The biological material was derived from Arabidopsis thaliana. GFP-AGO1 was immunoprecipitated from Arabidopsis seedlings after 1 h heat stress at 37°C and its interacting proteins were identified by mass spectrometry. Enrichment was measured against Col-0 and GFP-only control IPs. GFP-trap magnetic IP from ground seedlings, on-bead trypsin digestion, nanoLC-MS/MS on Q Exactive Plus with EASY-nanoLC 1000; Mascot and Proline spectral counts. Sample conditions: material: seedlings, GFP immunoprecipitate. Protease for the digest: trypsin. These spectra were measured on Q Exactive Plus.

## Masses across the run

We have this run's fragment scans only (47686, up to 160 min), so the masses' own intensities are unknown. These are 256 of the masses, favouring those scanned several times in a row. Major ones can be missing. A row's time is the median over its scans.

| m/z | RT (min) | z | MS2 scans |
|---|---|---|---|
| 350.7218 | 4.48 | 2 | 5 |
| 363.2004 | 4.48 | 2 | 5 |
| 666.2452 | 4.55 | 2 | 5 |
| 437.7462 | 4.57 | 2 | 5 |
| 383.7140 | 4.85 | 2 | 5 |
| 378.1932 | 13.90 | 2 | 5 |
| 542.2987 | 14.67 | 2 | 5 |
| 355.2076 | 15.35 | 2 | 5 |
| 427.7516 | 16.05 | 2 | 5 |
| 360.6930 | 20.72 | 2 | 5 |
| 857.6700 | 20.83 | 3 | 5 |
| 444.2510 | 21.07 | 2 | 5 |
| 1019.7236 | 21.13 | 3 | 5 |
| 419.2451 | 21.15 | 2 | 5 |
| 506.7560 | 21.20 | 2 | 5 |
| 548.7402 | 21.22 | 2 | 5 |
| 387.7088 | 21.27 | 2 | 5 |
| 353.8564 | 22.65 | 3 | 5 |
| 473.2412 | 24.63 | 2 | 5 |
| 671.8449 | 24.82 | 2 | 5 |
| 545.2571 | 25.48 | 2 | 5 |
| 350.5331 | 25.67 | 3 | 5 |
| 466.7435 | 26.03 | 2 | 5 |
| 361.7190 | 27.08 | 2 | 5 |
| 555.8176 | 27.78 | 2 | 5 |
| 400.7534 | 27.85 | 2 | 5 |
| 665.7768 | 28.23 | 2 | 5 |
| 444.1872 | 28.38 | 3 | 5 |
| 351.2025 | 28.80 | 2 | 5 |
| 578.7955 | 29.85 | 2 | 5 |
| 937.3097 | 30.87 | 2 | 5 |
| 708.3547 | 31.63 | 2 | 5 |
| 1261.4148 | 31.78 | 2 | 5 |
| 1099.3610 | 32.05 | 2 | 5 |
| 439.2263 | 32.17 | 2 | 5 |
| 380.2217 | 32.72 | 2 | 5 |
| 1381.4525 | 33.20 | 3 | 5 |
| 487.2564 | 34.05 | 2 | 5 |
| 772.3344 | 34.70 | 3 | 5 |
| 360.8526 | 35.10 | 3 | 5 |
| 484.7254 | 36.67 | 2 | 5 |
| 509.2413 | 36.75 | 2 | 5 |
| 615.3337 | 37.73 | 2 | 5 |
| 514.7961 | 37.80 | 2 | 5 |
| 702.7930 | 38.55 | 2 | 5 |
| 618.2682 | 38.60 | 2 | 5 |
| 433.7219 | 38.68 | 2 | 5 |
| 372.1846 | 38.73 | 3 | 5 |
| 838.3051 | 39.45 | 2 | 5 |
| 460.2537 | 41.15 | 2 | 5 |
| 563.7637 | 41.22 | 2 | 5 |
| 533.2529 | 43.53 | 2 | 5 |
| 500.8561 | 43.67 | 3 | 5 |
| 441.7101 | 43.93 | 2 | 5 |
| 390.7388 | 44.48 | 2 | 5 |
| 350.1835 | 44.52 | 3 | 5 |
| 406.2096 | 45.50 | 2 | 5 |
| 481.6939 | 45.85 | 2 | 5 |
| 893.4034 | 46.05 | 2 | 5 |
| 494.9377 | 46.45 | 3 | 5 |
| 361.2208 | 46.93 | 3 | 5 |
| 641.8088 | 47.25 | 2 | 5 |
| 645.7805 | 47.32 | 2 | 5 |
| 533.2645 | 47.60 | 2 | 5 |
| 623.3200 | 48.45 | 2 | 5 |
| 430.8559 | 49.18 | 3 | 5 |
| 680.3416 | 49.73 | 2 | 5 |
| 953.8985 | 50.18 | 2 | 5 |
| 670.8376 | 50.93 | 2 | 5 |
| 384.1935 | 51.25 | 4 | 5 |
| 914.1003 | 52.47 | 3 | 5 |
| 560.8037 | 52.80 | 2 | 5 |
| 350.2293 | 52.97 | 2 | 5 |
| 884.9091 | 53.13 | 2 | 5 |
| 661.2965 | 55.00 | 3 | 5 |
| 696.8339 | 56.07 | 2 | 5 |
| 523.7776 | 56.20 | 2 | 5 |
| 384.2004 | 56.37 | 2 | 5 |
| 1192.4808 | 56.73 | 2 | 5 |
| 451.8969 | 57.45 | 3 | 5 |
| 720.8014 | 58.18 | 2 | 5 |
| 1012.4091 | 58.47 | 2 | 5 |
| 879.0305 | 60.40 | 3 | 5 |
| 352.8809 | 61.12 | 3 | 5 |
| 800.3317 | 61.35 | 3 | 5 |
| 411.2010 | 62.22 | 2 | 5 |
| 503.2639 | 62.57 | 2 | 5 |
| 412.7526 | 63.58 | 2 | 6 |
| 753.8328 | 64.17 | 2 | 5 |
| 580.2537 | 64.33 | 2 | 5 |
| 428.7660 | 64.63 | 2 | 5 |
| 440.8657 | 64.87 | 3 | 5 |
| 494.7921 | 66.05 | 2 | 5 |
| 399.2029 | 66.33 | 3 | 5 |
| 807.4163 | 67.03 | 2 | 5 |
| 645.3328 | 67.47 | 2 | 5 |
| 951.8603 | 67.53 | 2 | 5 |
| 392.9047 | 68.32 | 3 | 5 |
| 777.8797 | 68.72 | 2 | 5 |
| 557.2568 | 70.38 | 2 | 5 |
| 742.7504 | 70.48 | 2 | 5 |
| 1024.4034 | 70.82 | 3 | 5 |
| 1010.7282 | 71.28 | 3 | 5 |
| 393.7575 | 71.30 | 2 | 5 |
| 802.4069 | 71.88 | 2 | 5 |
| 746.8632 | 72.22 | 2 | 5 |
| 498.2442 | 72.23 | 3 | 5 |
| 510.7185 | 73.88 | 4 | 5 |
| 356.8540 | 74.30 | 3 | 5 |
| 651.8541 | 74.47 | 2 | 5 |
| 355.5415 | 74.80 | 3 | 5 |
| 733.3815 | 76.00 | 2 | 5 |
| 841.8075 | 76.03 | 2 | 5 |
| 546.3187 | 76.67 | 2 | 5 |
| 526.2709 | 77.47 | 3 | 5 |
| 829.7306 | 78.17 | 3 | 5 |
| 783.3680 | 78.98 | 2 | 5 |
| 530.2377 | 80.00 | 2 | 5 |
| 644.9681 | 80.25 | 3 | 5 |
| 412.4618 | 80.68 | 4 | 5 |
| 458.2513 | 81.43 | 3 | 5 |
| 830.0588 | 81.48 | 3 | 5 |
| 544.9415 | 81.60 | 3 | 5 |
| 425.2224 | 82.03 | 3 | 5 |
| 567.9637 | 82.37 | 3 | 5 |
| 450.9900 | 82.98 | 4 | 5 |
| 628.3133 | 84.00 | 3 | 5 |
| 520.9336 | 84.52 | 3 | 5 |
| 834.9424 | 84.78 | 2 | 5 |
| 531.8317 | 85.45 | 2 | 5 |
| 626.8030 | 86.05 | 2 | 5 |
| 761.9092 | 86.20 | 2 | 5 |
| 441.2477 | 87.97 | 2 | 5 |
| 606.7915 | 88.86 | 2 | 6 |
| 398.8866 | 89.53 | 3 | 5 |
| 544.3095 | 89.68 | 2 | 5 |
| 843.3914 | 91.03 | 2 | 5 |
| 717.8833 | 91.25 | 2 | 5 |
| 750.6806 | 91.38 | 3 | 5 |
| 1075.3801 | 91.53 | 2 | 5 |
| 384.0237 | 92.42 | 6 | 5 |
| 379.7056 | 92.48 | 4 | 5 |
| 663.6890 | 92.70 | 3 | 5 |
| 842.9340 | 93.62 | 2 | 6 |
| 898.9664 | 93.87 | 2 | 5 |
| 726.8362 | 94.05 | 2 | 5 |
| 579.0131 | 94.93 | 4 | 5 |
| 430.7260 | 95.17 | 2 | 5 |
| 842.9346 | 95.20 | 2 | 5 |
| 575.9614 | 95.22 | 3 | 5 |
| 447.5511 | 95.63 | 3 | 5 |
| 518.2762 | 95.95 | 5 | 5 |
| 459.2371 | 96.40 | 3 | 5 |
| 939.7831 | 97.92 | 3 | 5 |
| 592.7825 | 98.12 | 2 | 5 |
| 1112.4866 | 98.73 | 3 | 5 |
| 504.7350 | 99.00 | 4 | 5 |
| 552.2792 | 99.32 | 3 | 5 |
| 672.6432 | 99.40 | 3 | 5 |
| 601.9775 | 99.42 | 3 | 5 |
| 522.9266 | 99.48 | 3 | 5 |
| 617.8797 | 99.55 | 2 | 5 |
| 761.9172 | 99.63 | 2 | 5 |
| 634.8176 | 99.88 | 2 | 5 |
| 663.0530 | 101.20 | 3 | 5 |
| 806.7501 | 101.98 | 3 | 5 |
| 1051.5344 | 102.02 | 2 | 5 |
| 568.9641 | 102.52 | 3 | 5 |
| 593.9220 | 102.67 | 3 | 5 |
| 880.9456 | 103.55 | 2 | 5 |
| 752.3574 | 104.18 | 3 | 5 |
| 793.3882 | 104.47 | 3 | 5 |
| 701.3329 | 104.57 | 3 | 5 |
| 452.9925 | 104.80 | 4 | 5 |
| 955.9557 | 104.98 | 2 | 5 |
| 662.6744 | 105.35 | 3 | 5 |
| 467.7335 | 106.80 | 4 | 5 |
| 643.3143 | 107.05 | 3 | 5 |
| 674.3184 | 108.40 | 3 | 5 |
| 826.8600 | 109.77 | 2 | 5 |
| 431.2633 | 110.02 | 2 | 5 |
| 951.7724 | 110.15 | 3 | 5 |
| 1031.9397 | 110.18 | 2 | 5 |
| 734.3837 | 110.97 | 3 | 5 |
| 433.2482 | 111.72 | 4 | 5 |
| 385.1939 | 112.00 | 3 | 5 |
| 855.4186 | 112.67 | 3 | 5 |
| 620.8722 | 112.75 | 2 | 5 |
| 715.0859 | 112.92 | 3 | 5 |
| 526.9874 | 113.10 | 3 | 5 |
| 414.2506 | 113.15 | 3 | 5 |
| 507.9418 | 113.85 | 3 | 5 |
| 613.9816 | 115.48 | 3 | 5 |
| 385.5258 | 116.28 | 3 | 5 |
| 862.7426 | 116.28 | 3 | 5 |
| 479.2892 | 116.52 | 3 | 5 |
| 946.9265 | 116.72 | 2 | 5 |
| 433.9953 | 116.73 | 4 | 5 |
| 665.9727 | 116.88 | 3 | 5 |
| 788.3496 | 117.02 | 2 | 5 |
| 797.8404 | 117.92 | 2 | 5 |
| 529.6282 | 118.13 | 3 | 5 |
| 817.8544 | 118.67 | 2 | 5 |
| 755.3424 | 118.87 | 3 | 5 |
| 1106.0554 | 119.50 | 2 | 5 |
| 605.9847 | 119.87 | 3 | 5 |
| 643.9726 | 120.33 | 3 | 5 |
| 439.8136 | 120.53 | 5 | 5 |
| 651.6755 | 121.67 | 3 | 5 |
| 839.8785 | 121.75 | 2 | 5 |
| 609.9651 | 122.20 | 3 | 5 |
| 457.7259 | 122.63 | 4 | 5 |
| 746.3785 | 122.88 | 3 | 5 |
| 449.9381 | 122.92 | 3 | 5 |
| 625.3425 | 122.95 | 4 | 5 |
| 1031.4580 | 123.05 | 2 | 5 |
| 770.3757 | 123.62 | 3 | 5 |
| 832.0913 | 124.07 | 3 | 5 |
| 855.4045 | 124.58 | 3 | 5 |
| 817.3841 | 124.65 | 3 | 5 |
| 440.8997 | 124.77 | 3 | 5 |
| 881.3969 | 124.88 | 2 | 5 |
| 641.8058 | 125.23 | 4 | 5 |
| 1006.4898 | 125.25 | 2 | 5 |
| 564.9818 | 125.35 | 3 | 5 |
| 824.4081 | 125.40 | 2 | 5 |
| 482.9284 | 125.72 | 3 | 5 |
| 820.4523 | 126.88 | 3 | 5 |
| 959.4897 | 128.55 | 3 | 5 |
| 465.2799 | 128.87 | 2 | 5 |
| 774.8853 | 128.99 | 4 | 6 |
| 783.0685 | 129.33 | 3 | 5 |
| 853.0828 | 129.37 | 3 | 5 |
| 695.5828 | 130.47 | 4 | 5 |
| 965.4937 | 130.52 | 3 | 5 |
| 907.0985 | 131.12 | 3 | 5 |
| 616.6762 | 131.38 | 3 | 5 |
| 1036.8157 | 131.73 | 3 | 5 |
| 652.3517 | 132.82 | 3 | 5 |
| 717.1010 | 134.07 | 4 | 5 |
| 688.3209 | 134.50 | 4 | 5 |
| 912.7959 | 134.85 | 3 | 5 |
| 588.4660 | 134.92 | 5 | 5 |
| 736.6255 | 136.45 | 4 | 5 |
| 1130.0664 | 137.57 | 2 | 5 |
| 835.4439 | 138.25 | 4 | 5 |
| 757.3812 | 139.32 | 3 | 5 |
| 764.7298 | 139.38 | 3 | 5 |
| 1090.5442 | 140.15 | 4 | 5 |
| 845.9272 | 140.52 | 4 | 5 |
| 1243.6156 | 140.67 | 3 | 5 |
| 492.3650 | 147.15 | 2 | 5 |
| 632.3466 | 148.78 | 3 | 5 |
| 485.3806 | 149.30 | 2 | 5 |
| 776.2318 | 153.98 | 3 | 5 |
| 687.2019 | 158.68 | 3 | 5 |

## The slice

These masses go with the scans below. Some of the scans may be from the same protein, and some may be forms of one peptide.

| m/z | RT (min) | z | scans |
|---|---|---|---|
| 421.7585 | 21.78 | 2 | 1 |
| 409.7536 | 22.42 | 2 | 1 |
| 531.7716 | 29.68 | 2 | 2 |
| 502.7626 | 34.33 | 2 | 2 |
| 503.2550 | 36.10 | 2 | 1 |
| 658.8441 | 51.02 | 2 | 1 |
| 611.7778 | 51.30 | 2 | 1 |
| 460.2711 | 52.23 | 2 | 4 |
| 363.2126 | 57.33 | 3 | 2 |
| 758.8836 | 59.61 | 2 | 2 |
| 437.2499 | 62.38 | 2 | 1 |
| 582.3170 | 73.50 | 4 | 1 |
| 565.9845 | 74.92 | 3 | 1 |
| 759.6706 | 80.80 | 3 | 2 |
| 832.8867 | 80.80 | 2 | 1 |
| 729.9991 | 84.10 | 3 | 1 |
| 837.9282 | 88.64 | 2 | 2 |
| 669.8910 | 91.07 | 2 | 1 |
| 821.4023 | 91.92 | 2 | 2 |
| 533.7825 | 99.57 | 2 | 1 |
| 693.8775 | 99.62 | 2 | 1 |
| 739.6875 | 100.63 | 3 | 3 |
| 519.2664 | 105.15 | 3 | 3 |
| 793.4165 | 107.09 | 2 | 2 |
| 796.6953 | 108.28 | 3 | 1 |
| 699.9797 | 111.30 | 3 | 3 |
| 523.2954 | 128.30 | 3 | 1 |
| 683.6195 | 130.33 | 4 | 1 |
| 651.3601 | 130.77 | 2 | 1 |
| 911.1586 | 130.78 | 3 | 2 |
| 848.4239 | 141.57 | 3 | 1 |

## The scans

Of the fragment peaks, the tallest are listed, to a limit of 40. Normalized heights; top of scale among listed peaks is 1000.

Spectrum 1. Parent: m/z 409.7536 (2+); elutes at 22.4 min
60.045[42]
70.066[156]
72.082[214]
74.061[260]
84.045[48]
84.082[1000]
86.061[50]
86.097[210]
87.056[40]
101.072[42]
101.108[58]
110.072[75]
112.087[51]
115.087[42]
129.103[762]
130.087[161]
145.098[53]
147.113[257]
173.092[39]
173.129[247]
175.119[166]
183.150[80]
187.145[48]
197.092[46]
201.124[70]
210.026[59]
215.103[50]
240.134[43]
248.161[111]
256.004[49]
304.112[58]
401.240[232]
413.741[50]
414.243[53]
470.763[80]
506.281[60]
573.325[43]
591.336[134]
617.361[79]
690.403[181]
Assignment: KVETLTK
Confidence in the match: confident, 99%
Protein: Microtubule-associated protein 70-1 (MAP70.1, Q9C9X0) (or a close relative)
Fragment ions:
  147.11 y1
  248.16 y2
  591.34 y5
  690.40 y6
  129.10 y1-H2O
  130.09 y1-NH3
  573.33 y5-H2O
  101.11 a1
  401.24 p-NH3²⁺
  72.08 V immonium
  74.06 T immonium
  84.05 E-H2O immonium
  84.08 K-NH3 immonium
  86.10 L/I immonium

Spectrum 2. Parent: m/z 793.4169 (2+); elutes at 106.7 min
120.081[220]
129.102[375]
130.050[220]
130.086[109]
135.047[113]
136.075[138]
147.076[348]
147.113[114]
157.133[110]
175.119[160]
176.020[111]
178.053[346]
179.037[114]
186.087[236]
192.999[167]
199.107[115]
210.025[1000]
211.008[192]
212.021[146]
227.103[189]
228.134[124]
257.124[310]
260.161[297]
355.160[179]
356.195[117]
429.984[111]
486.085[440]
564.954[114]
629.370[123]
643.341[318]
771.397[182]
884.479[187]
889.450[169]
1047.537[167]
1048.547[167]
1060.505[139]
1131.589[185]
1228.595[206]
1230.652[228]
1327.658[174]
Assignment: ALPEQYIQPLEER
Confidence in the match: probable, 90%
Protein: Feruloyl CoA ortho-hydroxylase 1 (F6'H1, Q9LHN8)
Fragment ions:
  175.12 y1
  643.34 y5
  771.40 y6
  884.48 y7
  1047.54 y8
  157.13 a2
  136.08 Y immonium
  1048.55 y8 isotope

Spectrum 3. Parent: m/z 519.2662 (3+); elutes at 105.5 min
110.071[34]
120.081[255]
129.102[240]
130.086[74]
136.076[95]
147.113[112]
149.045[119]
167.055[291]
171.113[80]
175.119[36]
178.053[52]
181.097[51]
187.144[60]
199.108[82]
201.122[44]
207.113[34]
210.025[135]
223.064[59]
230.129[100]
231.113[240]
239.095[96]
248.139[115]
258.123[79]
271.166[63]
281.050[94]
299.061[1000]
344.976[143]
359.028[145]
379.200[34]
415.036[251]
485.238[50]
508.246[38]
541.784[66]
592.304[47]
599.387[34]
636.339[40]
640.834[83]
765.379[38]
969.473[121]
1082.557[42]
Assignment: QFPTIGFEKETMK
Confidence in the match: confident, 99%
Protein: Serine hydroxymethyltransferase 1, mitochondrial (SHM1, Q9SZJ5)
Fragment ions:
  147.11 y1
  379.20 y3
  508.25 y4
  636.34 y5
  765.38 y6
  969.47 y8
  485.24 y8²⁺
  1082.56 y9
  541.78 y9²⁺
  592.30 y10²⁺
  640.83 y11²⁺
  129.10 y1-H2O
  130.09 y1-NH3
  181.10 y3-H2O²⁺
  258.12 b2-H2O
  248.14 a2
  120.08 F immonium

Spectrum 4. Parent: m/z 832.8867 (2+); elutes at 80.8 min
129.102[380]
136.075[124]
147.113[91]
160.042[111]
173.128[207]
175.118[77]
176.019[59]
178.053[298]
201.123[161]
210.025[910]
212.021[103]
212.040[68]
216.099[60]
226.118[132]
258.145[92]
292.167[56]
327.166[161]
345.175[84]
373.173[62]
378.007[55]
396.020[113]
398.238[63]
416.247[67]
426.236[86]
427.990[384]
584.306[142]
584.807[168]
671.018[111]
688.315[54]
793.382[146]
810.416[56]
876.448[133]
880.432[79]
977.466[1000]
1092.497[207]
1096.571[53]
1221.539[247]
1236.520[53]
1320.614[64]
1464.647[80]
Assignment: SLGSVEDPSPSAYAER
Confidence in the match: probable, 90%
Protein: Protein virilizer homolog (VIR, F4J8G7)
Fragment ions:
  175.12 y1
  793.38 y7
  977.47 y9
  1092.50 y10
  1221.54 y11
  1320.61 y12
  1464.65 y14
  201.12 b2
  258.15 b3
  345.18 b4
  688.32 b7
  327.17 b4-H2O
  426.24 b5-H2O
  173.13 a2
  373.17 int(GSVE)
  136.08 Y immonium

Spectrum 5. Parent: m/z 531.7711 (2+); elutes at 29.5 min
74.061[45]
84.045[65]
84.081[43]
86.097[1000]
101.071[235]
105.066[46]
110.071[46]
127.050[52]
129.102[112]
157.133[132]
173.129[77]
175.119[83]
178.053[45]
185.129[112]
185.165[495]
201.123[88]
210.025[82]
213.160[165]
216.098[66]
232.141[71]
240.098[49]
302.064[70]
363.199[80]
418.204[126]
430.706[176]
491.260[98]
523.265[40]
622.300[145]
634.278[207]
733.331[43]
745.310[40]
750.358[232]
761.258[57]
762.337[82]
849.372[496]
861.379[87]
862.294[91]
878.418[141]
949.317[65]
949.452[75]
Assignment: IAQQMQTSR
Confidence in the match: confident, 99%
Protein: Protein MODIFIER OF SNC1 1 (MOS1, Q9SB63)
Fragment ions:
  175.12 y1
  363.20 y3
  491.26 y4
  622.30 y5
  750.36 y6
  878.42 y7
  949.45 y8
  185.13 b2
  733.33 y6-NH3
  430.71 y7-H2O²⁺
  157.13 a2
  523.27 p-NH3²⁺
  74.06 T immonium
  84.05 Q-NH3 immonium
  86.10 L/I immonium
  101.07 Q immonium

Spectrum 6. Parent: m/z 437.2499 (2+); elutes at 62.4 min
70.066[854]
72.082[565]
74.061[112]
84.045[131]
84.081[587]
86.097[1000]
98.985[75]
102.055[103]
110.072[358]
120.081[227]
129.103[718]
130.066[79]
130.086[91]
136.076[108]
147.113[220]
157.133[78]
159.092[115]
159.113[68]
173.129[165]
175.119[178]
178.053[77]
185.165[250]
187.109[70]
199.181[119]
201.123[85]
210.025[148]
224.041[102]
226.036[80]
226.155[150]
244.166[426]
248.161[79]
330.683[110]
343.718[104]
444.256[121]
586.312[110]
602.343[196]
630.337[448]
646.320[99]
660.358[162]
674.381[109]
Assignment: SRVTWPK
Confidence in the match: confident, 99%
Protein: Serine hydroxymethyltransferase 1, mitochondrial (SHM1, Q9SZJ5)
Fragment ions:
  147.11 y1
  244.17 y2
  444.26 b4
  630.34 b5
  129.10 y1-H2O
  130.09 y1-NH3
  226.16 y2-H2O
  602.34 a5
  70.07 P immonium
  72.08 V immonium
  74.06 T immonium
  84.08 K-NH3 immonium
  159.09 W immonium

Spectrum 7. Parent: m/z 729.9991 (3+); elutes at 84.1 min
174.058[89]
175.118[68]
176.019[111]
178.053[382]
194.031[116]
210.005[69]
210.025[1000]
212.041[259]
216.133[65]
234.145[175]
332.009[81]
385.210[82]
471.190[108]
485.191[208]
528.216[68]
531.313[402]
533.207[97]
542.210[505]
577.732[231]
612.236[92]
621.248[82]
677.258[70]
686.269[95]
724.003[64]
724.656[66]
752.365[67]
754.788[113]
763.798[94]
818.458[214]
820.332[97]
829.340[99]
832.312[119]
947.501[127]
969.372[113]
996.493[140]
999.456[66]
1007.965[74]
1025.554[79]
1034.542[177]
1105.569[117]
Assignment: (+42.01)-MEEERDHNASESSLPSLSK
Confidence in the match: confident, 99%
Protein: Probable flavonol synthase 5 (FLS5, Q9FFQ4)
Fragment ions:
  234.15 y2
  531.31 y5
  818.46 y8
  947.50 y9
  1034.54 y10
  1105.57 y11
  1007.97 y18²⁺
  174.06 b1
  832.31 b6
  969.37 b7
  485.19 b7²⁺
  542.21 b8²⁺
  577.73 b9²⁺
  621.25 b10²⁺
  829.34 b14²⁺
  216.13 y2-H2O
  999.46 y18-NH3²⁺
  533.21 b8-H2O²⁺
  612.24 b10-H2O²⁺
  677.26 b11-NH3²⁺
  763.80 b13-H2O²⁺
  820.33 b14-H2O²⁺
  724.00 p-H2O³⁺
  385.21 int(SSLP)

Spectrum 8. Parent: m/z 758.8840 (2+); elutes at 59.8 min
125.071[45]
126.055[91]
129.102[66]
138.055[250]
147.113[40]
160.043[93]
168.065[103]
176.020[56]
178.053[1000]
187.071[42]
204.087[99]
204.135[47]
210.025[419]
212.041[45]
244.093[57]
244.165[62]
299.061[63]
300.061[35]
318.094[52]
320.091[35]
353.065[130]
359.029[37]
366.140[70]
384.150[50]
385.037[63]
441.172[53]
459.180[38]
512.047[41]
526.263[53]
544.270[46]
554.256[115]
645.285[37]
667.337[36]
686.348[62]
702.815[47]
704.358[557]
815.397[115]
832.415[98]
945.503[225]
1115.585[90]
Assignment: GGEGTGILQPSGSTAGK
Confidence in the match: confident, 99%
Protein: Protein MODIFIER OF SNC1 1 (MOS1, Q9SB63)
Fragment ions:
  147.11 y1
  204.14 y2
  704.36 y8
  832.42 y9
  945.50 y10
  244.09 b3
  459.18 b6
  129.10 y1-H2O
  686.35 y8-H2O
  815.40 y9-NH3
  384.15 b5-H2O
  441.17 b6-H2O
  554.26 b7-H2O
  667.34 b8-H2O

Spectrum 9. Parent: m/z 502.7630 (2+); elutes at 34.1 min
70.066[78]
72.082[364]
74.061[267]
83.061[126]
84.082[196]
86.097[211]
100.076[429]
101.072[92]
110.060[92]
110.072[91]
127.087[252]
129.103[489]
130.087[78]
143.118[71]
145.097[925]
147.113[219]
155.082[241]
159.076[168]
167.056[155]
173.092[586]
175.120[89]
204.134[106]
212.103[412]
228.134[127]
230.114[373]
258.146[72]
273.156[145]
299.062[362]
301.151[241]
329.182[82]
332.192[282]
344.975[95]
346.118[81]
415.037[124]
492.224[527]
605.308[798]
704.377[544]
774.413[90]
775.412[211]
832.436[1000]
Assignment: ATGAVLC(+57.02)GQK
Confidence in the match: confident, 99%
Protein: F9L1.8 protein (FNRL, Q9XI55)
Fragment ions:
  147.11 y1
  332.19 y3
  492.22 y4
  605.31 y5
  704.38 y6
  775.41 y7
  832.44 y8
  173.09 b2
  230.11 b3
  301.15 b4
  129.10 y1-H2O
  130.09 y1-NH3
  258.15 y2-NH3
  155.08 b2-H2O
  212.10 b3-H2O
  145.10 a2
  273.16 a4
  159.08 int(TG)
  228.13 int(GAV)
  329.18 int(TGAV)
  346.12 int(C(+57.02)GQ)
  72.08 V immonium
  74.06 T immonium
  84.08 K-NH3 immonium
  86.10 L/I immonium
  101.07 Q immonium

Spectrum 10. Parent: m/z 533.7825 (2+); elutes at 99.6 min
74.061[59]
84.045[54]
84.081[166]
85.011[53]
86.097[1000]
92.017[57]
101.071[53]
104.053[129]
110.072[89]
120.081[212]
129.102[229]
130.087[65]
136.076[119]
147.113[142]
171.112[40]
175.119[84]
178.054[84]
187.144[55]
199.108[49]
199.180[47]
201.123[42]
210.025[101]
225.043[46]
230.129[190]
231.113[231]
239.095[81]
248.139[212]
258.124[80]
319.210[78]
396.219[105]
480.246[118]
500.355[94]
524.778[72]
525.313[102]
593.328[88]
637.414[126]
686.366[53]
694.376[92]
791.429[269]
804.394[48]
Compared with scan 3, this peptide measures about 489.23 Da lighter. Shared peaks include that scan's y1. Shifted by that mass, divided by the ion's charge: that scan's y8 to 480.25 (y4 here), y9 to 593.33 (y5 here), y11²⁺ to 396.22 (y7²⁺ here).
Assignment: QFPTIGFEK
Confidence in the match: confident, 99%
Protein: Serine hydroxymethyltransferase 1, mitochondrial (SHM1, Q9SZJ5) (or a close relative)
Fragment ions:
  147.11 y1
  480.25 y4
  593.33 y5
  694.38 y6
  791.43 y7
  396.22 y7²⁺
  129.10 y1-H2O
  130.09 y1-NH3
  258.12 b2-H2O
  101.07 a1
  248.14 a2
  524.78 p-H2O²⁺
  171.11 int(IG)
  199.11 int(PT)
  74.06 T immonium
  84.05 E-H2O immonium
  84.08 K-NH3 immonium
  86.10 L/I immonium
  120.08 F immonium

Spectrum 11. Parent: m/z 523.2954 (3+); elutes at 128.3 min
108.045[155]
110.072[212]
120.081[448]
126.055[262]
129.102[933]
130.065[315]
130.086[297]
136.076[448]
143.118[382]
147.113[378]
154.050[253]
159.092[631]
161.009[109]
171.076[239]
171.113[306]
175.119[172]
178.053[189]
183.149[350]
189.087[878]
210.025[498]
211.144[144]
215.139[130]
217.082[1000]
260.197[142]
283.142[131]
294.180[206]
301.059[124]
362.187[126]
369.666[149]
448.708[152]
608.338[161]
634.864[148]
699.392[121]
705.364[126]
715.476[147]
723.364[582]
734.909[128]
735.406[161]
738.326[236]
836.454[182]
Assignment: VAEYFDKAVTIALK
Confidence in the match: probable, 90%
Protein: Serine hydroxymethyltransferase 1, mitochondrial (SHM1, Q9SZJ5)
Fragment ions:
  147.11 y1
  260.20 y2
  715.48 y7
  634.86 y11²⁺
  699.39 y12²⁺
  734.91 y13²⁺
  171.11 b2
  129.10 y1-H2O
  130.09 y1-NH3
  143.12 a2
  120.08 F immonium
  136.08 Y immonium
  735.41 y13²⁺ isotope

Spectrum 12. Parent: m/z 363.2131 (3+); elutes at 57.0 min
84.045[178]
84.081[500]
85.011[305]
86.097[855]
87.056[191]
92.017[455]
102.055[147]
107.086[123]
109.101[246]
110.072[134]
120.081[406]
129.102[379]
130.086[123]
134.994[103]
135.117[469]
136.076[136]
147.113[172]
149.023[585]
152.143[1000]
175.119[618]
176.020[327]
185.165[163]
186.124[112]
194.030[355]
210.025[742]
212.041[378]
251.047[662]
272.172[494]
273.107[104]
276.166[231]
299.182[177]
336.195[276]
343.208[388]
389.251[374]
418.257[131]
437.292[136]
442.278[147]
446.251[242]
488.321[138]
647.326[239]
Assignment: GRKEEVITR
Confidence in the match: confident, 99%
Protein: Large ribosomal subunit protein eL31x (RPL31C, P51420)
Fragment ions:
  175.12 y1
  276.17 y2
  389.25 y3
  488.32 y4
  186.12 y3-H2O²⁺
  84.05 E-H2O immonium
  84.08 K-NH3 immonium
  86.10 L/I immonium
  102.06 E immonium

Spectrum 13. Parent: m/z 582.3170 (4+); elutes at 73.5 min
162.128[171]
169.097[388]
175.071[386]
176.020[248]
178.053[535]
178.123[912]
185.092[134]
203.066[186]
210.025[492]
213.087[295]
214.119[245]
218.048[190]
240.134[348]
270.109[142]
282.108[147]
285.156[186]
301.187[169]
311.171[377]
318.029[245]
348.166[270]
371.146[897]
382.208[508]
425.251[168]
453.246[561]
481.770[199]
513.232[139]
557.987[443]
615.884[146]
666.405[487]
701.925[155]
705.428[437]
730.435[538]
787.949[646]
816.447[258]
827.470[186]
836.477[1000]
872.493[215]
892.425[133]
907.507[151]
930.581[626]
Assignment: DSPAAAAAPDGATATKPKPPPIGPK
Confidence in the match: probable, 90%
Protein: Photosystem I reaction center subunit IV A, chloroplastic (PSAE1, Q9S831)
Fragment ions:
  301.19 y3
  705.43 y7
  930.58 y9
  615.88 y12²⁺
  666.41 y13²⁺
  701.93 y14²⁺
  730.44 y15²⁺
  787.95 y16²⁺
  836.48 y17²⁺
  557.99 y17³⁺
  907.51 y19²⁺
  203.07 b2
  513.23 b6
  827.47 y17-H2O²⁺
  282.11 b3-H2O
  175.07 a2
  169.10 int(PA)
  185.09 int(SP)
  213.09 int(PD)
  214.12 int(AAA)
  240.13 int(PAA)
  270.11 int(PDG)
  285.16 int(AAAA)
  311.17 int(PAAA)
  382.21 int(PAAAA)
  453.25 int(PAAAAA)

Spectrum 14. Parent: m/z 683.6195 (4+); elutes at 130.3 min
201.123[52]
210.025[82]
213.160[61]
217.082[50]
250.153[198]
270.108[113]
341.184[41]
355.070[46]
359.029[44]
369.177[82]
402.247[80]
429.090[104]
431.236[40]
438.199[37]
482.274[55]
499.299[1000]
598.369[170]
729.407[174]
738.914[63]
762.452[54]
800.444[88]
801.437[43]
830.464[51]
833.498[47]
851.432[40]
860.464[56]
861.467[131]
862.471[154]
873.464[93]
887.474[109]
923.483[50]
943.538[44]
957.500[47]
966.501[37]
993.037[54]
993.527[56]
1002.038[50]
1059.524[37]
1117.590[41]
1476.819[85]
Assignment: VLEAVHIASNKNTVPGDVSAMVPGGIR
Confidence in the match: probable, 90%
Protein: Serine hydroxymethyltransferase 1, mitochondrial (SHM1, Q9SZJ5)
Fragment ions:
  402.25 y4
  499.30 y5
  250.15 y5²⁺
  598.37 y6
  729.41 y7
  800.44 y8
  887.47 y9
  213.16 b2
  762.45 b7
  1476.82 b14
  738.91 b14²⁺
  873.46 b17²⁺
  1002.04 b20²⁺
  482.27 y5-NH3
  957.50 b19-H2O²⁺
  993.53 b20-NH3²⁺
  201.12 int(TV)
  270.11 int(PGD)
  369.18 int(VPGD)

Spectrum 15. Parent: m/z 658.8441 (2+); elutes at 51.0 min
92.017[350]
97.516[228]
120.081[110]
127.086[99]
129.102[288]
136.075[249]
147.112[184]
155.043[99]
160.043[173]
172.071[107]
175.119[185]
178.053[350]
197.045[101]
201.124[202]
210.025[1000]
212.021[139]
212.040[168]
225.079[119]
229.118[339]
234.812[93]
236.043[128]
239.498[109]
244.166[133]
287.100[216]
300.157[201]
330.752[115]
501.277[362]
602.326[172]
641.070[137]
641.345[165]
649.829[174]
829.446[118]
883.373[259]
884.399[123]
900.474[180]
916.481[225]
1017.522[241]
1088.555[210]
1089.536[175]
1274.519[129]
Assignment: VEATSNLTPTQR
Confidence in the match: confident, 99%
Protein: Transmembrane/coiled-coil protein (DUF726) (At4g36210, B3H797)
Fragment ions:
  175.12 y1
  501.28 y4
  602.33 y5
  829.45 y7
  916.48 y8
  1017.52 y9
  1088.56 y10
  229.12 b2
  300.16 b3
  201.12 a2
  649.83 p-H2O²⁺

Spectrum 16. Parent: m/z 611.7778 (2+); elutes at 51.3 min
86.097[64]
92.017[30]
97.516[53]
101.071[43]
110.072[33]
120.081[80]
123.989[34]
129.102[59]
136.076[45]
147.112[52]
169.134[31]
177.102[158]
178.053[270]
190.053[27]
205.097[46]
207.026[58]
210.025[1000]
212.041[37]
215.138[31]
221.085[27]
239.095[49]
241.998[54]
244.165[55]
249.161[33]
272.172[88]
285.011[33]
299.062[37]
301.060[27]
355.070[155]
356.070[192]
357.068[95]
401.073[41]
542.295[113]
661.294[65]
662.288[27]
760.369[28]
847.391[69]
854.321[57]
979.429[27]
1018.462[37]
Assignment: GFGNSVEQC(+57.02)PK
Confidence in the match: confident, 99%
Protein: DENN domain and WD repeat-containing protein SCD1 (SCD1, Q8RXA7)
Fragment ions:
  147.11 y1
  244.17 y2
  661.29 y5
  760.37 y6
  847.39 y7
  1018.46 y9
  205.10 b2
  129.10 y1-H2O
  177.10 a2
  101.07 Q immonium
  120.08 F immonium

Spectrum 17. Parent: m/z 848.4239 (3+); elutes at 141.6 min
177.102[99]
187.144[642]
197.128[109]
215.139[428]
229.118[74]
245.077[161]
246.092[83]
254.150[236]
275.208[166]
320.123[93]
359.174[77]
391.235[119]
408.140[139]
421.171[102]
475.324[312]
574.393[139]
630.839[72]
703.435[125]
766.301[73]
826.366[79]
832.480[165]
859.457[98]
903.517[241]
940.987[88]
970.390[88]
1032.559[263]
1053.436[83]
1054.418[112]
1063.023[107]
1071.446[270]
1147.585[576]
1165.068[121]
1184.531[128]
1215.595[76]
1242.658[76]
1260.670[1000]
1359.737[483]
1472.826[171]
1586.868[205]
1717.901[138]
Assignment: ITGFDEYMNLVLDEAEEVSIKK
Confidence in the match: confident, 99%
Protein: Diacylglycerol kinase (AT9943_LOCUS17115, A0A7G2F795)
Fragment ions:
  275.21 y2
  475.32 y4
  574.39 y5
  703.44 y6
  832.48 y7
  903.52 y8
  1032.56 y9
  1147.59 y10
  1260.67 y11
  630.84 y11²⁺
  1359.74 y12
  1472.83 y13
  1586.87 y14
  1717.90 y15
  859.46 y15²⁺
  940.99 y16²⁺
  1063.02 y18²⁺
  1165.07 y20²⁺
  1215.60 y21²⁺
  215.14 b2
  826.37 b7
  1071.45 b9
  1184.53 b10
  1242.66 y11-H2O
  197.13 b2-H2O
  254.15 b3-H2O
  1053.44 b9-H2O
  1054.42 b9-NH3
  187.14 a2
  229.12 int(LD)
  245.08 int(DE)
  246.09 int(MN)
  320.12 int(GFD)
  359.17 int(MNL)
  408.14 int(DEY)
  421.17 int(TGFD)

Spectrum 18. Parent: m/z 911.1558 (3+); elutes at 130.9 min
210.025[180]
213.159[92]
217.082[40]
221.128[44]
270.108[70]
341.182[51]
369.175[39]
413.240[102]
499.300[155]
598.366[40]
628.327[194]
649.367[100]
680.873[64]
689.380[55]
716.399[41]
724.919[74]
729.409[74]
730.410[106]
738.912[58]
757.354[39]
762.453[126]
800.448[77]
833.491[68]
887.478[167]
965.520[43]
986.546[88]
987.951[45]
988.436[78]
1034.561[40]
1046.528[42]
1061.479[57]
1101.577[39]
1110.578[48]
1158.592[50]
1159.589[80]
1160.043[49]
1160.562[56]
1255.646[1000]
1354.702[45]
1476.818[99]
Same neutral mass as scan 14, at another charge. The peaks in common include that scan's b7, b14, b14²⁺, y5, y6, y7, y8 and y9.
Assignment: VLEAVHIASNKNTVPGDVSAMVPGGIR
Confidence in the match: confident, 99%
Protein: Serine hydroxymethyltransferase 1, mitochondrial (SHM1, Q9SZJ5)
Fragment ions:
  499.30 y5
  598.37 y6
  729.41 y7
  800.45 y8
  887.48 y9
  986.55 y10
  1101.58 y11
  1158.59 y12
  1255.65 y13
  628.33 y13²⁺
  1354.70 y14
  1110.58 y22²⁺
  213.16 b2
  413.24 b4
  649.37 b6
  762.45 b7
  833.49 b8
  1034.56 b10
  689.38 b13²⁺
  1476.82 b14
  738.91 b14²⁺
  270.11 int(PGD)
  369.18 int(VPGD)

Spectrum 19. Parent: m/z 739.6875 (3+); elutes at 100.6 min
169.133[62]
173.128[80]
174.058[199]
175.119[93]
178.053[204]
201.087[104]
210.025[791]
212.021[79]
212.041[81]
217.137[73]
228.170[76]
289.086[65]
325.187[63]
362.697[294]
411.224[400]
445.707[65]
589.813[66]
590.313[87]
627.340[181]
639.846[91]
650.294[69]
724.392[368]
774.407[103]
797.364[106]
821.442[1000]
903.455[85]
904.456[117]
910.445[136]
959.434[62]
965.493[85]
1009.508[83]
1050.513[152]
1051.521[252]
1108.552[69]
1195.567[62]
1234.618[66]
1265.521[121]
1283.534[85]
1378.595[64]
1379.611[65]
Assignment: (+42.01)-MDPVQSHGSQSSLPPPFHAR
Confidence in the match: probable, 90%
Protein: AT-hook motif nuclear-localized protein 24 (AHL24, O49662) (or a close relative)
Fragment ions:
  175.12 y1
  627.34 y5
  724.39 y6
  362.70 y6²⁺
  821.44 y7
  411.22 y7²⁺
  174.06 b1
  289.09 b2
  1283.53 b12
  1265.52 b12-H2O
  1378.60 b13-H2O
  1379.61 b13-NH3
  325.19 int(PVQ)

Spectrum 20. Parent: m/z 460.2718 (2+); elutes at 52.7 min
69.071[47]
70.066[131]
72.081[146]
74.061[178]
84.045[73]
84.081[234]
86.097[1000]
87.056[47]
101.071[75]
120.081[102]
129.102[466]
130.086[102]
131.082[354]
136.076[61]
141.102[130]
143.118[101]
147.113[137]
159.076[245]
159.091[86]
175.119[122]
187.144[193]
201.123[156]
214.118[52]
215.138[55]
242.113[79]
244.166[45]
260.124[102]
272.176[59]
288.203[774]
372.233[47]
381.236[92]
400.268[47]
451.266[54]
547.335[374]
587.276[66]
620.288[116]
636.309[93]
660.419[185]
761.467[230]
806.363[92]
Assignment: SATLFRPK
Confidence in the match: confident, 99%
Protein: Serine hydroxymethyltransferase 1, mitochondrial (SHM1, Q9SZJ5)
Fragment ions:
  147.11 y1
  244.17 y2
  400.27 y3
  547.34 y4
  660.42 y5
  761.47 y6
  381.24 y6²⁺
  159.08 b2
  260.12 b3
  129.10 y1-H2O
  130.09 y1-NH3
  372.23 y6-H2O²⁺
  242.11 b3-H2O
  131.08 a2
  451.27 p-H2O²⁺
  187.14 int(TL-CO)
  215.14 int(TL)
  70.07 P immonium
  74.06 T immonium
  84.08 K-NH3 immonium
  86.10 L/I immonium
  120.08 F immonium

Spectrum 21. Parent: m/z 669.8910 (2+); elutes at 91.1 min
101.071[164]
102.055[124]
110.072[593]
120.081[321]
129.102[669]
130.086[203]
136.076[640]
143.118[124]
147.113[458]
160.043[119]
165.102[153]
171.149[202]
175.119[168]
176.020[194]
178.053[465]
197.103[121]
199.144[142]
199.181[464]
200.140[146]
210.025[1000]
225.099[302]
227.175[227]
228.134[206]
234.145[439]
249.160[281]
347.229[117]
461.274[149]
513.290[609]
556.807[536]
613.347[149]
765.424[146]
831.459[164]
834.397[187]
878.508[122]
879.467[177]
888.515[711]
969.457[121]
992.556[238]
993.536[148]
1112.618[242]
Assignment: LISHGGSLLNLSK
Confidence in the match: confident, 99%
Protein: Probable nucleolar protein 5-2 (NOP5-2, Q9MAB3)
Fragment ions:
  147.11 y1
  234.15 y2
  347.23 y3
  461.27 y4
  888.52 y9
  513.29 y10²⁺
  556.81 y11²⁺
  613.35 y12²⁺
  227.18 b2
  765.42 b8
  878.51 b9
  992.56 b10
  129.10 y1-H2O
  130.09 y1-NH3
  199.18 a2
  197.10 int(SH-CO)
  200.14 int(LN-CO)
  225.10 int(SH)
  228.13 int(LN)
  110.07 H immonium

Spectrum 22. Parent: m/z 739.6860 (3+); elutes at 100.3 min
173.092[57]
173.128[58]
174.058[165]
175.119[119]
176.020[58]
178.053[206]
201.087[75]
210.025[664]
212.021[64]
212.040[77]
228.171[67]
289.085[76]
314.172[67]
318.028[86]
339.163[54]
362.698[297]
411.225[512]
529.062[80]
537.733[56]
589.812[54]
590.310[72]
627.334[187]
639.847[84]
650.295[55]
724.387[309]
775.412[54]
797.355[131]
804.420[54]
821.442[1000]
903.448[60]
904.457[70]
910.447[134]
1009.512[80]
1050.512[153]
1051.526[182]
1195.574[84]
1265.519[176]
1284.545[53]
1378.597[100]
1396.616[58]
The same precursor as scan 19 and at about the same time. The peaks in common include that scan's b1, b2, y1, y5, y6, y6²⁺, y7 and y7²⁺.
Assignment: (+42.01)-MDPVQSHGSQSSLPPPFHAR
Confidence in the match: probable, 90%
Protein: AT-hook motif nuclear-localized protein 24 (AHL24, O49662) (or a close relative)
Fragment ions:
  175.12 y1
  627.33 y5
  314.17 y5²⁺
  724.39 y6
  362.70 y6²⁺
  821.44 y7
  411.23 y7²⁺
  174.06 b1
  289.09 b2
  1396.62 b13
  804.42 y7-NH3
  1265.52 b12-H2O
  1378.60 b13-H2O

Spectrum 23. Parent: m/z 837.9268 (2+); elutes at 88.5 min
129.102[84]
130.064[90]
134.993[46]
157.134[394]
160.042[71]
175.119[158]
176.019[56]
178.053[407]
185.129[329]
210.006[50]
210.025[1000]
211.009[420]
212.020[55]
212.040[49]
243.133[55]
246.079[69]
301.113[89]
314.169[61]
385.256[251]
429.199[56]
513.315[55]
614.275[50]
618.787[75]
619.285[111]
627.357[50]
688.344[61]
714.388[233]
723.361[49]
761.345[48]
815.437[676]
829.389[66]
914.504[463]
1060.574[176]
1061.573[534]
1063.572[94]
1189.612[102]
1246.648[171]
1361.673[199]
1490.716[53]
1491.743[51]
Assignment: ALEDGQFVTSNQPIR
Confidence in the match: confident, 99%
Protein: Protein MODIFIER OF SNC1 1 (MOS1, Q9SB63)
Fragment ions:
  175.12 y1
  385.26 y3
  513.32 y4
  627.36 y5
  714.39 y6
  815.44 y7
  914.50 y8
  1061.57 y9
  1246.65 y11
  1361.67 y12
  1490.72 y13
  185.13 b2
  314.17 b3
  429.20 b4
  614.28 b6
  761.35 b7
  157.13 a2
  243.13 int(LE)
  301.11 int(DGQ)

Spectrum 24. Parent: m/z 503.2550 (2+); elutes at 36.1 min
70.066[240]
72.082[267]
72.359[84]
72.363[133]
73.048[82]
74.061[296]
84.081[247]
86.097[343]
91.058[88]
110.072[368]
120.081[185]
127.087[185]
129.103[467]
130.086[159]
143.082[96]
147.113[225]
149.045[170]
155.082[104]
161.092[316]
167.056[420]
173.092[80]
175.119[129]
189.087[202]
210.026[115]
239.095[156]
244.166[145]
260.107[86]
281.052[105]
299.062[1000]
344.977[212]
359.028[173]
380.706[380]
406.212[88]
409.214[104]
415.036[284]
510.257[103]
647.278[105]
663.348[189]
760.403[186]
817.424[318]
Assignment: TSGPGTVQMK
Confidence in the match: confident, 99%
Protein: Ras-related protein RABD1 (RABD1, Q9ZRE2)
Fragment ions:
  147.11 y1
  406.21 y3
  663.35 y6
  760.40 y7
  380.71 y7²⁺
  817.42 y8
  409.21 y8²⁺
  189.09 b2
  129.10 y1-H2O
  130.09 y1-NH3
  74.06 a1
  161.09 a2
  70.07 P immonium
  72.08 V immonium
  84.08 K-NH3 immonium

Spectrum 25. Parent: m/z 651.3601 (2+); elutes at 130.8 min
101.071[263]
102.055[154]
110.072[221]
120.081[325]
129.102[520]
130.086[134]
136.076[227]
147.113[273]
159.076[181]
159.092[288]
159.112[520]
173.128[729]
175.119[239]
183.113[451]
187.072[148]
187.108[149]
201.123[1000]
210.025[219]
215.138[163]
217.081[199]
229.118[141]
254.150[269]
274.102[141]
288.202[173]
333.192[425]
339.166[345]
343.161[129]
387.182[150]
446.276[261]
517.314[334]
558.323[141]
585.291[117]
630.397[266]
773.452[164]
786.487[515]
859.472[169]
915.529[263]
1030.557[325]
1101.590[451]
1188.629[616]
Assignment: ISADEGVLALWK
Confidence in the match: confident, 99%
Protein: Mitochondrial dicarboxylate/tricarboxylate transporter DTC (DTC, Q9C5M0)
Fragment ions:
  147.11 y1
  333.19 y2
  446.28 y3
  517.31 y4
  630.40 y5
  786.49 y7
  915.53 y8
  1030.56 y9
  1101.59 y10
  1188.63 y11
  201.12 b2
  129.10 y1-H2O
  130.09 y1-NH3
  183.11 b2-H2O
  254.15 b3-H2O
  173.13 a2
  159.08 int(SA)
  187.07 int(AD)
  274.10 int(SAD)
  102.06 E immonium
  159.09 W immonium

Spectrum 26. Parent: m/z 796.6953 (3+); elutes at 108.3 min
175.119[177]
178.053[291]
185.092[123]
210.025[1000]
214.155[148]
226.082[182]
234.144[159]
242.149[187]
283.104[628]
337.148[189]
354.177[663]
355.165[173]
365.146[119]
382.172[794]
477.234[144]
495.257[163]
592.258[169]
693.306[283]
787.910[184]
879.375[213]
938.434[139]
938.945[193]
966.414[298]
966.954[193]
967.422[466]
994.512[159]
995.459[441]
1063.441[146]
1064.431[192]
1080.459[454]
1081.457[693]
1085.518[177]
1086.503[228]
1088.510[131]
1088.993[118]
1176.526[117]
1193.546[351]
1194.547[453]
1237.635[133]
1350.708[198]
Assignment: DPWGGPLEINTADSATDDDRSR
Confidence in the match: probable, 90%
Protein: Endoglucanase 25 (KOR, Q38890)
Fragment ions:
  175.12 y1
  382.17 y6²⁺
  938.43 y17²⁺
  966.95 y18²⁺
  995.46 y19²⁺
  1088.51 y20²⁺
  592.26 b6-H2O
  185.09 a2
  1194.55 p²⁺

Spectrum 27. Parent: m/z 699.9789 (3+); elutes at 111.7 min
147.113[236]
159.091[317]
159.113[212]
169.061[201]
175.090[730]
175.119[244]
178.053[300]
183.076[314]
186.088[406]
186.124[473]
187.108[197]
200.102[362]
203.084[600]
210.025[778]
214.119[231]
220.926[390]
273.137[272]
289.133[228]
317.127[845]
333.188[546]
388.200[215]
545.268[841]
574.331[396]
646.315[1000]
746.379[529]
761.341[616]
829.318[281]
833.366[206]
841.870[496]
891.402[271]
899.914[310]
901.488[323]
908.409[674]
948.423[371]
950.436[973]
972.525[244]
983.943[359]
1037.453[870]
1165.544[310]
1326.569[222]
Assignment: MANVEDLC(+57.02)KEFDTPDSAR
Confidence in the match: confident, 99%
Protein: Probable nucleolar protein 5-2 (NOP5-2, Q9MAB3)
Fragment ions:
  175.12 y1
  333.19 y3
  545.27 y5
  273.14 y5²⁺
  646.32 y6
  761.34 y7
  908.41 y8
  1037.45 y9
  1165.54 y10
  841.87 y14²⁺
  891.40 y15²⁺
  948.42 y16²⁺
  983.94 y17²⁺
  203.08 b2
  317.13 b3
  175.09 a2
  289.13 a3
  186.09 int(AN)
  186.12 int(NV-CO)
  214.12 int(NV)

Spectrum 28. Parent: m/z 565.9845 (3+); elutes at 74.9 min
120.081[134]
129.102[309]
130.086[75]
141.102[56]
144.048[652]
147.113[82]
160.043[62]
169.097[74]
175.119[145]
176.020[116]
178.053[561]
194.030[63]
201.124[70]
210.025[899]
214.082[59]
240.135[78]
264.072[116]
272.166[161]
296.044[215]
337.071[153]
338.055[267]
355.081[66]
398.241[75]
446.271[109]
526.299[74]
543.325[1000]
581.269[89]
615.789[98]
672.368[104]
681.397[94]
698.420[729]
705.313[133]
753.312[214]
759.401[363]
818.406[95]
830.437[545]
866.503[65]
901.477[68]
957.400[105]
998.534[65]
Assignment: KIIGATNPAASEPGTIR
Confidence in the match: confident, 99%
Protein: Nucleoside diphosphate kinase 1 (NDK1, P39207)
Fragment ions:
  175.12 y1
  446.27 y4
  543.33 y5
  272.17 y5²⁺
  672.37 y6
  759.40 y7
  830.44 y8
  901.48 y9
  998.53 y10
  698.42 b7
  398.24 b8²⁺
  866.50 b9
  526.30 y5-NH3
  681.40 b7-NH3
  141.10 int(PA-CO)
  169.10 int(PA)
  240.14 int(PAA)

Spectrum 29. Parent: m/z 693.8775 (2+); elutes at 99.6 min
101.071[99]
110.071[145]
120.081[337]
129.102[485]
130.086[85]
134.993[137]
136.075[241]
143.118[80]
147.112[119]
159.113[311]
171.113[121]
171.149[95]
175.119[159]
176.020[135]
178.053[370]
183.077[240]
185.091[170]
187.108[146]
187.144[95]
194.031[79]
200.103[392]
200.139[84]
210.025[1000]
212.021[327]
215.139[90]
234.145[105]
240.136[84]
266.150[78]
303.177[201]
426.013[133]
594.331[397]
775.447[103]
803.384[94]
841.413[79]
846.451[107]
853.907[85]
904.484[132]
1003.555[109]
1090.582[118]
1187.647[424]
Assignment: AQPSVESLEVLSK
Confidence in the match: confident, 99%
Protein: Monodehydroascorbate reductase 2 (MDAR2, Q93WJ8)
Fragment ions:
  147.11 y1
  234.15 y2
  775.45 y7
  904.48 y8
  1003.56 y9
  1090.58 y10
  1187.65 y11
  594.33 y11²⁺
  200.10 b2
  129.10 y1-H2O
  130.09 y1-NH3
  183.08 b2-NH3
  101.07 Q immonium

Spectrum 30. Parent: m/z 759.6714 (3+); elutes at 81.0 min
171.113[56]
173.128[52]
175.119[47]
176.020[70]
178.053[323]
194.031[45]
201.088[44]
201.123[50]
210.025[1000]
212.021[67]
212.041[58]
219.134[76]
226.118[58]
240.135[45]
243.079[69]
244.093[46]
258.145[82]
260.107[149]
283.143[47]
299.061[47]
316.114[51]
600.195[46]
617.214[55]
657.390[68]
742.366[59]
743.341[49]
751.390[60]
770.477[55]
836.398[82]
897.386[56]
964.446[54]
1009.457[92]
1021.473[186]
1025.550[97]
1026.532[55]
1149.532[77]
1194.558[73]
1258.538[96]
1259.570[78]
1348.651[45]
Assignment: MQPDAQGKYPYTGSLDC(+57.02)AM(+15.99)K
Confidence in the match: possible, 60%
Not ruled out: something else [possible, 40%]
Protein: Mitochondrial dicarboxylate/tricarboxylate transporter DTC (DTC, Q9C5M0), if the peptide is right
Fragment ions:
  897.39 y8
  1258.54 y11
  1009.46 y18²⁺
  260.11 b2
  243.08 b2-NH3

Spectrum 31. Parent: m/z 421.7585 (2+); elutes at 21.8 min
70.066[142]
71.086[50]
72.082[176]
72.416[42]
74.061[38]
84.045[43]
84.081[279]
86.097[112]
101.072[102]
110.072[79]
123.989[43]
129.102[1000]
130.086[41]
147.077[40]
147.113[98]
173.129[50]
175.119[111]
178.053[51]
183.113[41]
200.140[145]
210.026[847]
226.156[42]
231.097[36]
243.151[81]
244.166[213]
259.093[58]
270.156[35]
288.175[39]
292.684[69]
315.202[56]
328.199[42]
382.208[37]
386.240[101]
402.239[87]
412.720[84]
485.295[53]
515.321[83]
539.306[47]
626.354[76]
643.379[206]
Assignment: AKQLSAPK
Confidence in the match: confident, 99%
Protein: F9L1.8 protein (FNRL, Q9XI55)
Fragment ions:
  147.11 y1
  244.17 y2
  315.20 y3
  402.24 y4
  515.32 y5
  643.38 y6
  386.24 y7²⁺
  200.14 b2
  328.20 b3
  129.10 y1-H2O
  130.09 y1-NH3
  226.16 y2-H2O
  626.35 y6-NH3
  183.11 b2-NH3
  70.07 P immonium
  84.05 Q-NH3 immonium
  84.08 K-NH3 immonium
  86.10 L/I immonium
  101.07 Q immonium

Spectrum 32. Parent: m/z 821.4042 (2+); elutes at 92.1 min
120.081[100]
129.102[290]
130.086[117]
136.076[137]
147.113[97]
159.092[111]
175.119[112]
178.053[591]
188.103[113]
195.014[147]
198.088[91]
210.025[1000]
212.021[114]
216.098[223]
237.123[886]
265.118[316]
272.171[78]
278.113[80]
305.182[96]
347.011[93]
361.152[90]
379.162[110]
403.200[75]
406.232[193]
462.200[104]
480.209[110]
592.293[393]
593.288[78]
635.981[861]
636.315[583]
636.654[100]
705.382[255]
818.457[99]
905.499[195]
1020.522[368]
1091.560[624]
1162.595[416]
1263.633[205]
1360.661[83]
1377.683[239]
Assignment: TYNTAADSLLGETSAK
Confidence in the match: confident, 99%
Protein: Probable nucleolar protein 5-2 (NOP5-2, Q9MAB3)
Fragment ions:
  147.11 y1
  305.18 y3
  406.23 y4
  592.29 y6
  705.38 y7
  818.46 y8
  905.50 y9
  1020.52 y10
  1091.56 y11
  1162.60 y12
  1263.63 y13
  1377.68 y14
  265.12 b2
  379.16 b3
  480.21 b4
  129.10 y1-H2O
  130.09 y1-NH3
  1360.66 y14-NH3
  361.15 b3-H2O
  462.20 b4-H2O
  237.12 a2
  188.10 int(NT-CO)
  198.09 int(NT-H2O)
  216.10 int(NT)
  278.11 int(YN)
  136.08 Y immonium

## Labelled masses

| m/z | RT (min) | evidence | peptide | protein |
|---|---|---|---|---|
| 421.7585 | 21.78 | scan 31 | AKQLSAPK | FNRL |
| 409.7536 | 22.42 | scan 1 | KVETLTK | MAP70.1 (or a close relative) |
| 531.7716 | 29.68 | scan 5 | IAQQMQTSR | MOS1 |
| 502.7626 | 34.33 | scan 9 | ATGAVLC(+57.02)GQK | FNRL |
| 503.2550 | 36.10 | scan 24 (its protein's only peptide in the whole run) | TSGPGTVQMK | RABD1 (rests on one peptide) |
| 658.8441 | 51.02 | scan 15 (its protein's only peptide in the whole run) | VEATSNLTPTQR | Transmembrane/coiled-coil protein (DUF726) (B3H797) (rests on one peptide) |
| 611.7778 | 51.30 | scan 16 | GFGNSVEQC(+57.02)PK | SCD1 |
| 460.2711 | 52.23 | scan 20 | SATLFRPK | SHM1 |
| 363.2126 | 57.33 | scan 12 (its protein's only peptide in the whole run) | GRKEEVITR | RPL31C (rests on one peptide) |
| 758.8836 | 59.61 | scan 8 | GGEGTGILQPSGSTAGK | MOS1 |
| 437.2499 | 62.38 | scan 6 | SRVTWPK | SHM1 |
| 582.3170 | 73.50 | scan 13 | DSPAAAAAPDGATATKPKPPPIGPK | PSAE1 |
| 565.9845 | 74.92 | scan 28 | KIIGATNPAASEPGTIR | NDK1 |
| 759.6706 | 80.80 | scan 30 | MQPDAQGKYPYTGSLDC(+57.02)AM(+15.99)K (uncertain) | DTC, if the peptide is right |
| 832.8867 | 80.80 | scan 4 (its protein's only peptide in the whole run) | SLGSVEDPSPSAYAER | VIR (rests on one peptide) |
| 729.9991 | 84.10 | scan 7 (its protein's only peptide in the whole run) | (+42.01)-MEEERDHNASESSLPSLSK | FLS5 (rests on one peptide) |
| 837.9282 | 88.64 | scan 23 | ALEDGQFVTSNQPIR | MOS1 |
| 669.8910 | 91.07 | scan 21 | LISHGGSLLNLSK | NOP5-2 |
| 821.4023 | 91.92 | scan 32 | TYNTAADSLLGETSAK | NOP5-2 |
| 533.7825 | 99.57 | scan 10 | QFPTIGFEK | SHM1 (or a close relative) |
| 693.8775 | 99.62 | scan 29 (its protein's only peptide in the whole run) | AQPSVESLEVLSK | MDAR2 (rests on one peptide) |
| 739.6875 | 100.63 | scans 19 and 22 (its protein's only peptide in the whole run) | (+42.01)-MDPVQSHGSQSSLPPPFHAR | AHL24 (or a close relative) (rests on one peptide) |
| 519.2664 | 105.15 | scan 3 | QFPTIGFEKETMK | SHM1 |
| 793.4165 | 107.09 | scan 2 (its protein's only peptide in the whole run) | ALPEQYIQPLEER | F6'H1 (rests on one peptide) |
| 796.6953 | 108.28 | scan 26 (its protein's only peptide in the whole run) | DPWGGPLEINTADSATDDDRSR | KOR (rests on one peptide) |
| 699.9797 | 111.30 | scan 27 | MANVEDLC(+57.02)KEFDTPDSAR | NOP5-2 |
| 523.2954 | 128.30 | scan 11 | VAEYFDKAVTIALK | SHM1 |
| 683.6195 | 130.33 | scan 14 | VLEAVHIASNKNTVPGDVSAMVPGGIR | SHM1 |
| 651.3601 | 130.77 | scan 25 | ISADEGVLALWK | DTC |
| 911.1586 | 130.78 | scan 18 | VLEAVHIASNKNTVPGDVSAMVPGGIR | SHM1 |
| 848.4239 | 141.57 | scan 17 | ITGFDEYMNLVLDEAEEVSIKK | Diacylglycerol kinase (A0A7G2F795) |

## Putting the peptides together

- Scans 3, 6, 10, 11, 14, 18 and 20: 6 peptides of Serine hydroxymethyltransferase 1, mitochondrial (SHM1, Q9SZJ5). These scans cover residues 43-49, 218-225, 404-430, 449-462 and 502-514 of its 517 residues. 1 of the peptides could also come from a close relative.
- Scans 5, 8 and 23: 3 peptides of Protein MODIFIER OF SNC1 1 (MOS1, Q9SB63). These scans cover residues 470-478, 1049-1065 and 1100-1114 of its 1412 residues.
- Scans 9 and 31: 2 peptides of F9L1.8 protein (FNRL, Q9XI55). These scans cover residues 254-271 of its 295 residues.
- Scans 21, 27 and 32: 3 peptides of Probable nucleolar protein 5-2 (NOP5-2, Q9MAB3). These scans cover residues 23-40, 297-309 and 435-450 of its 533 residues.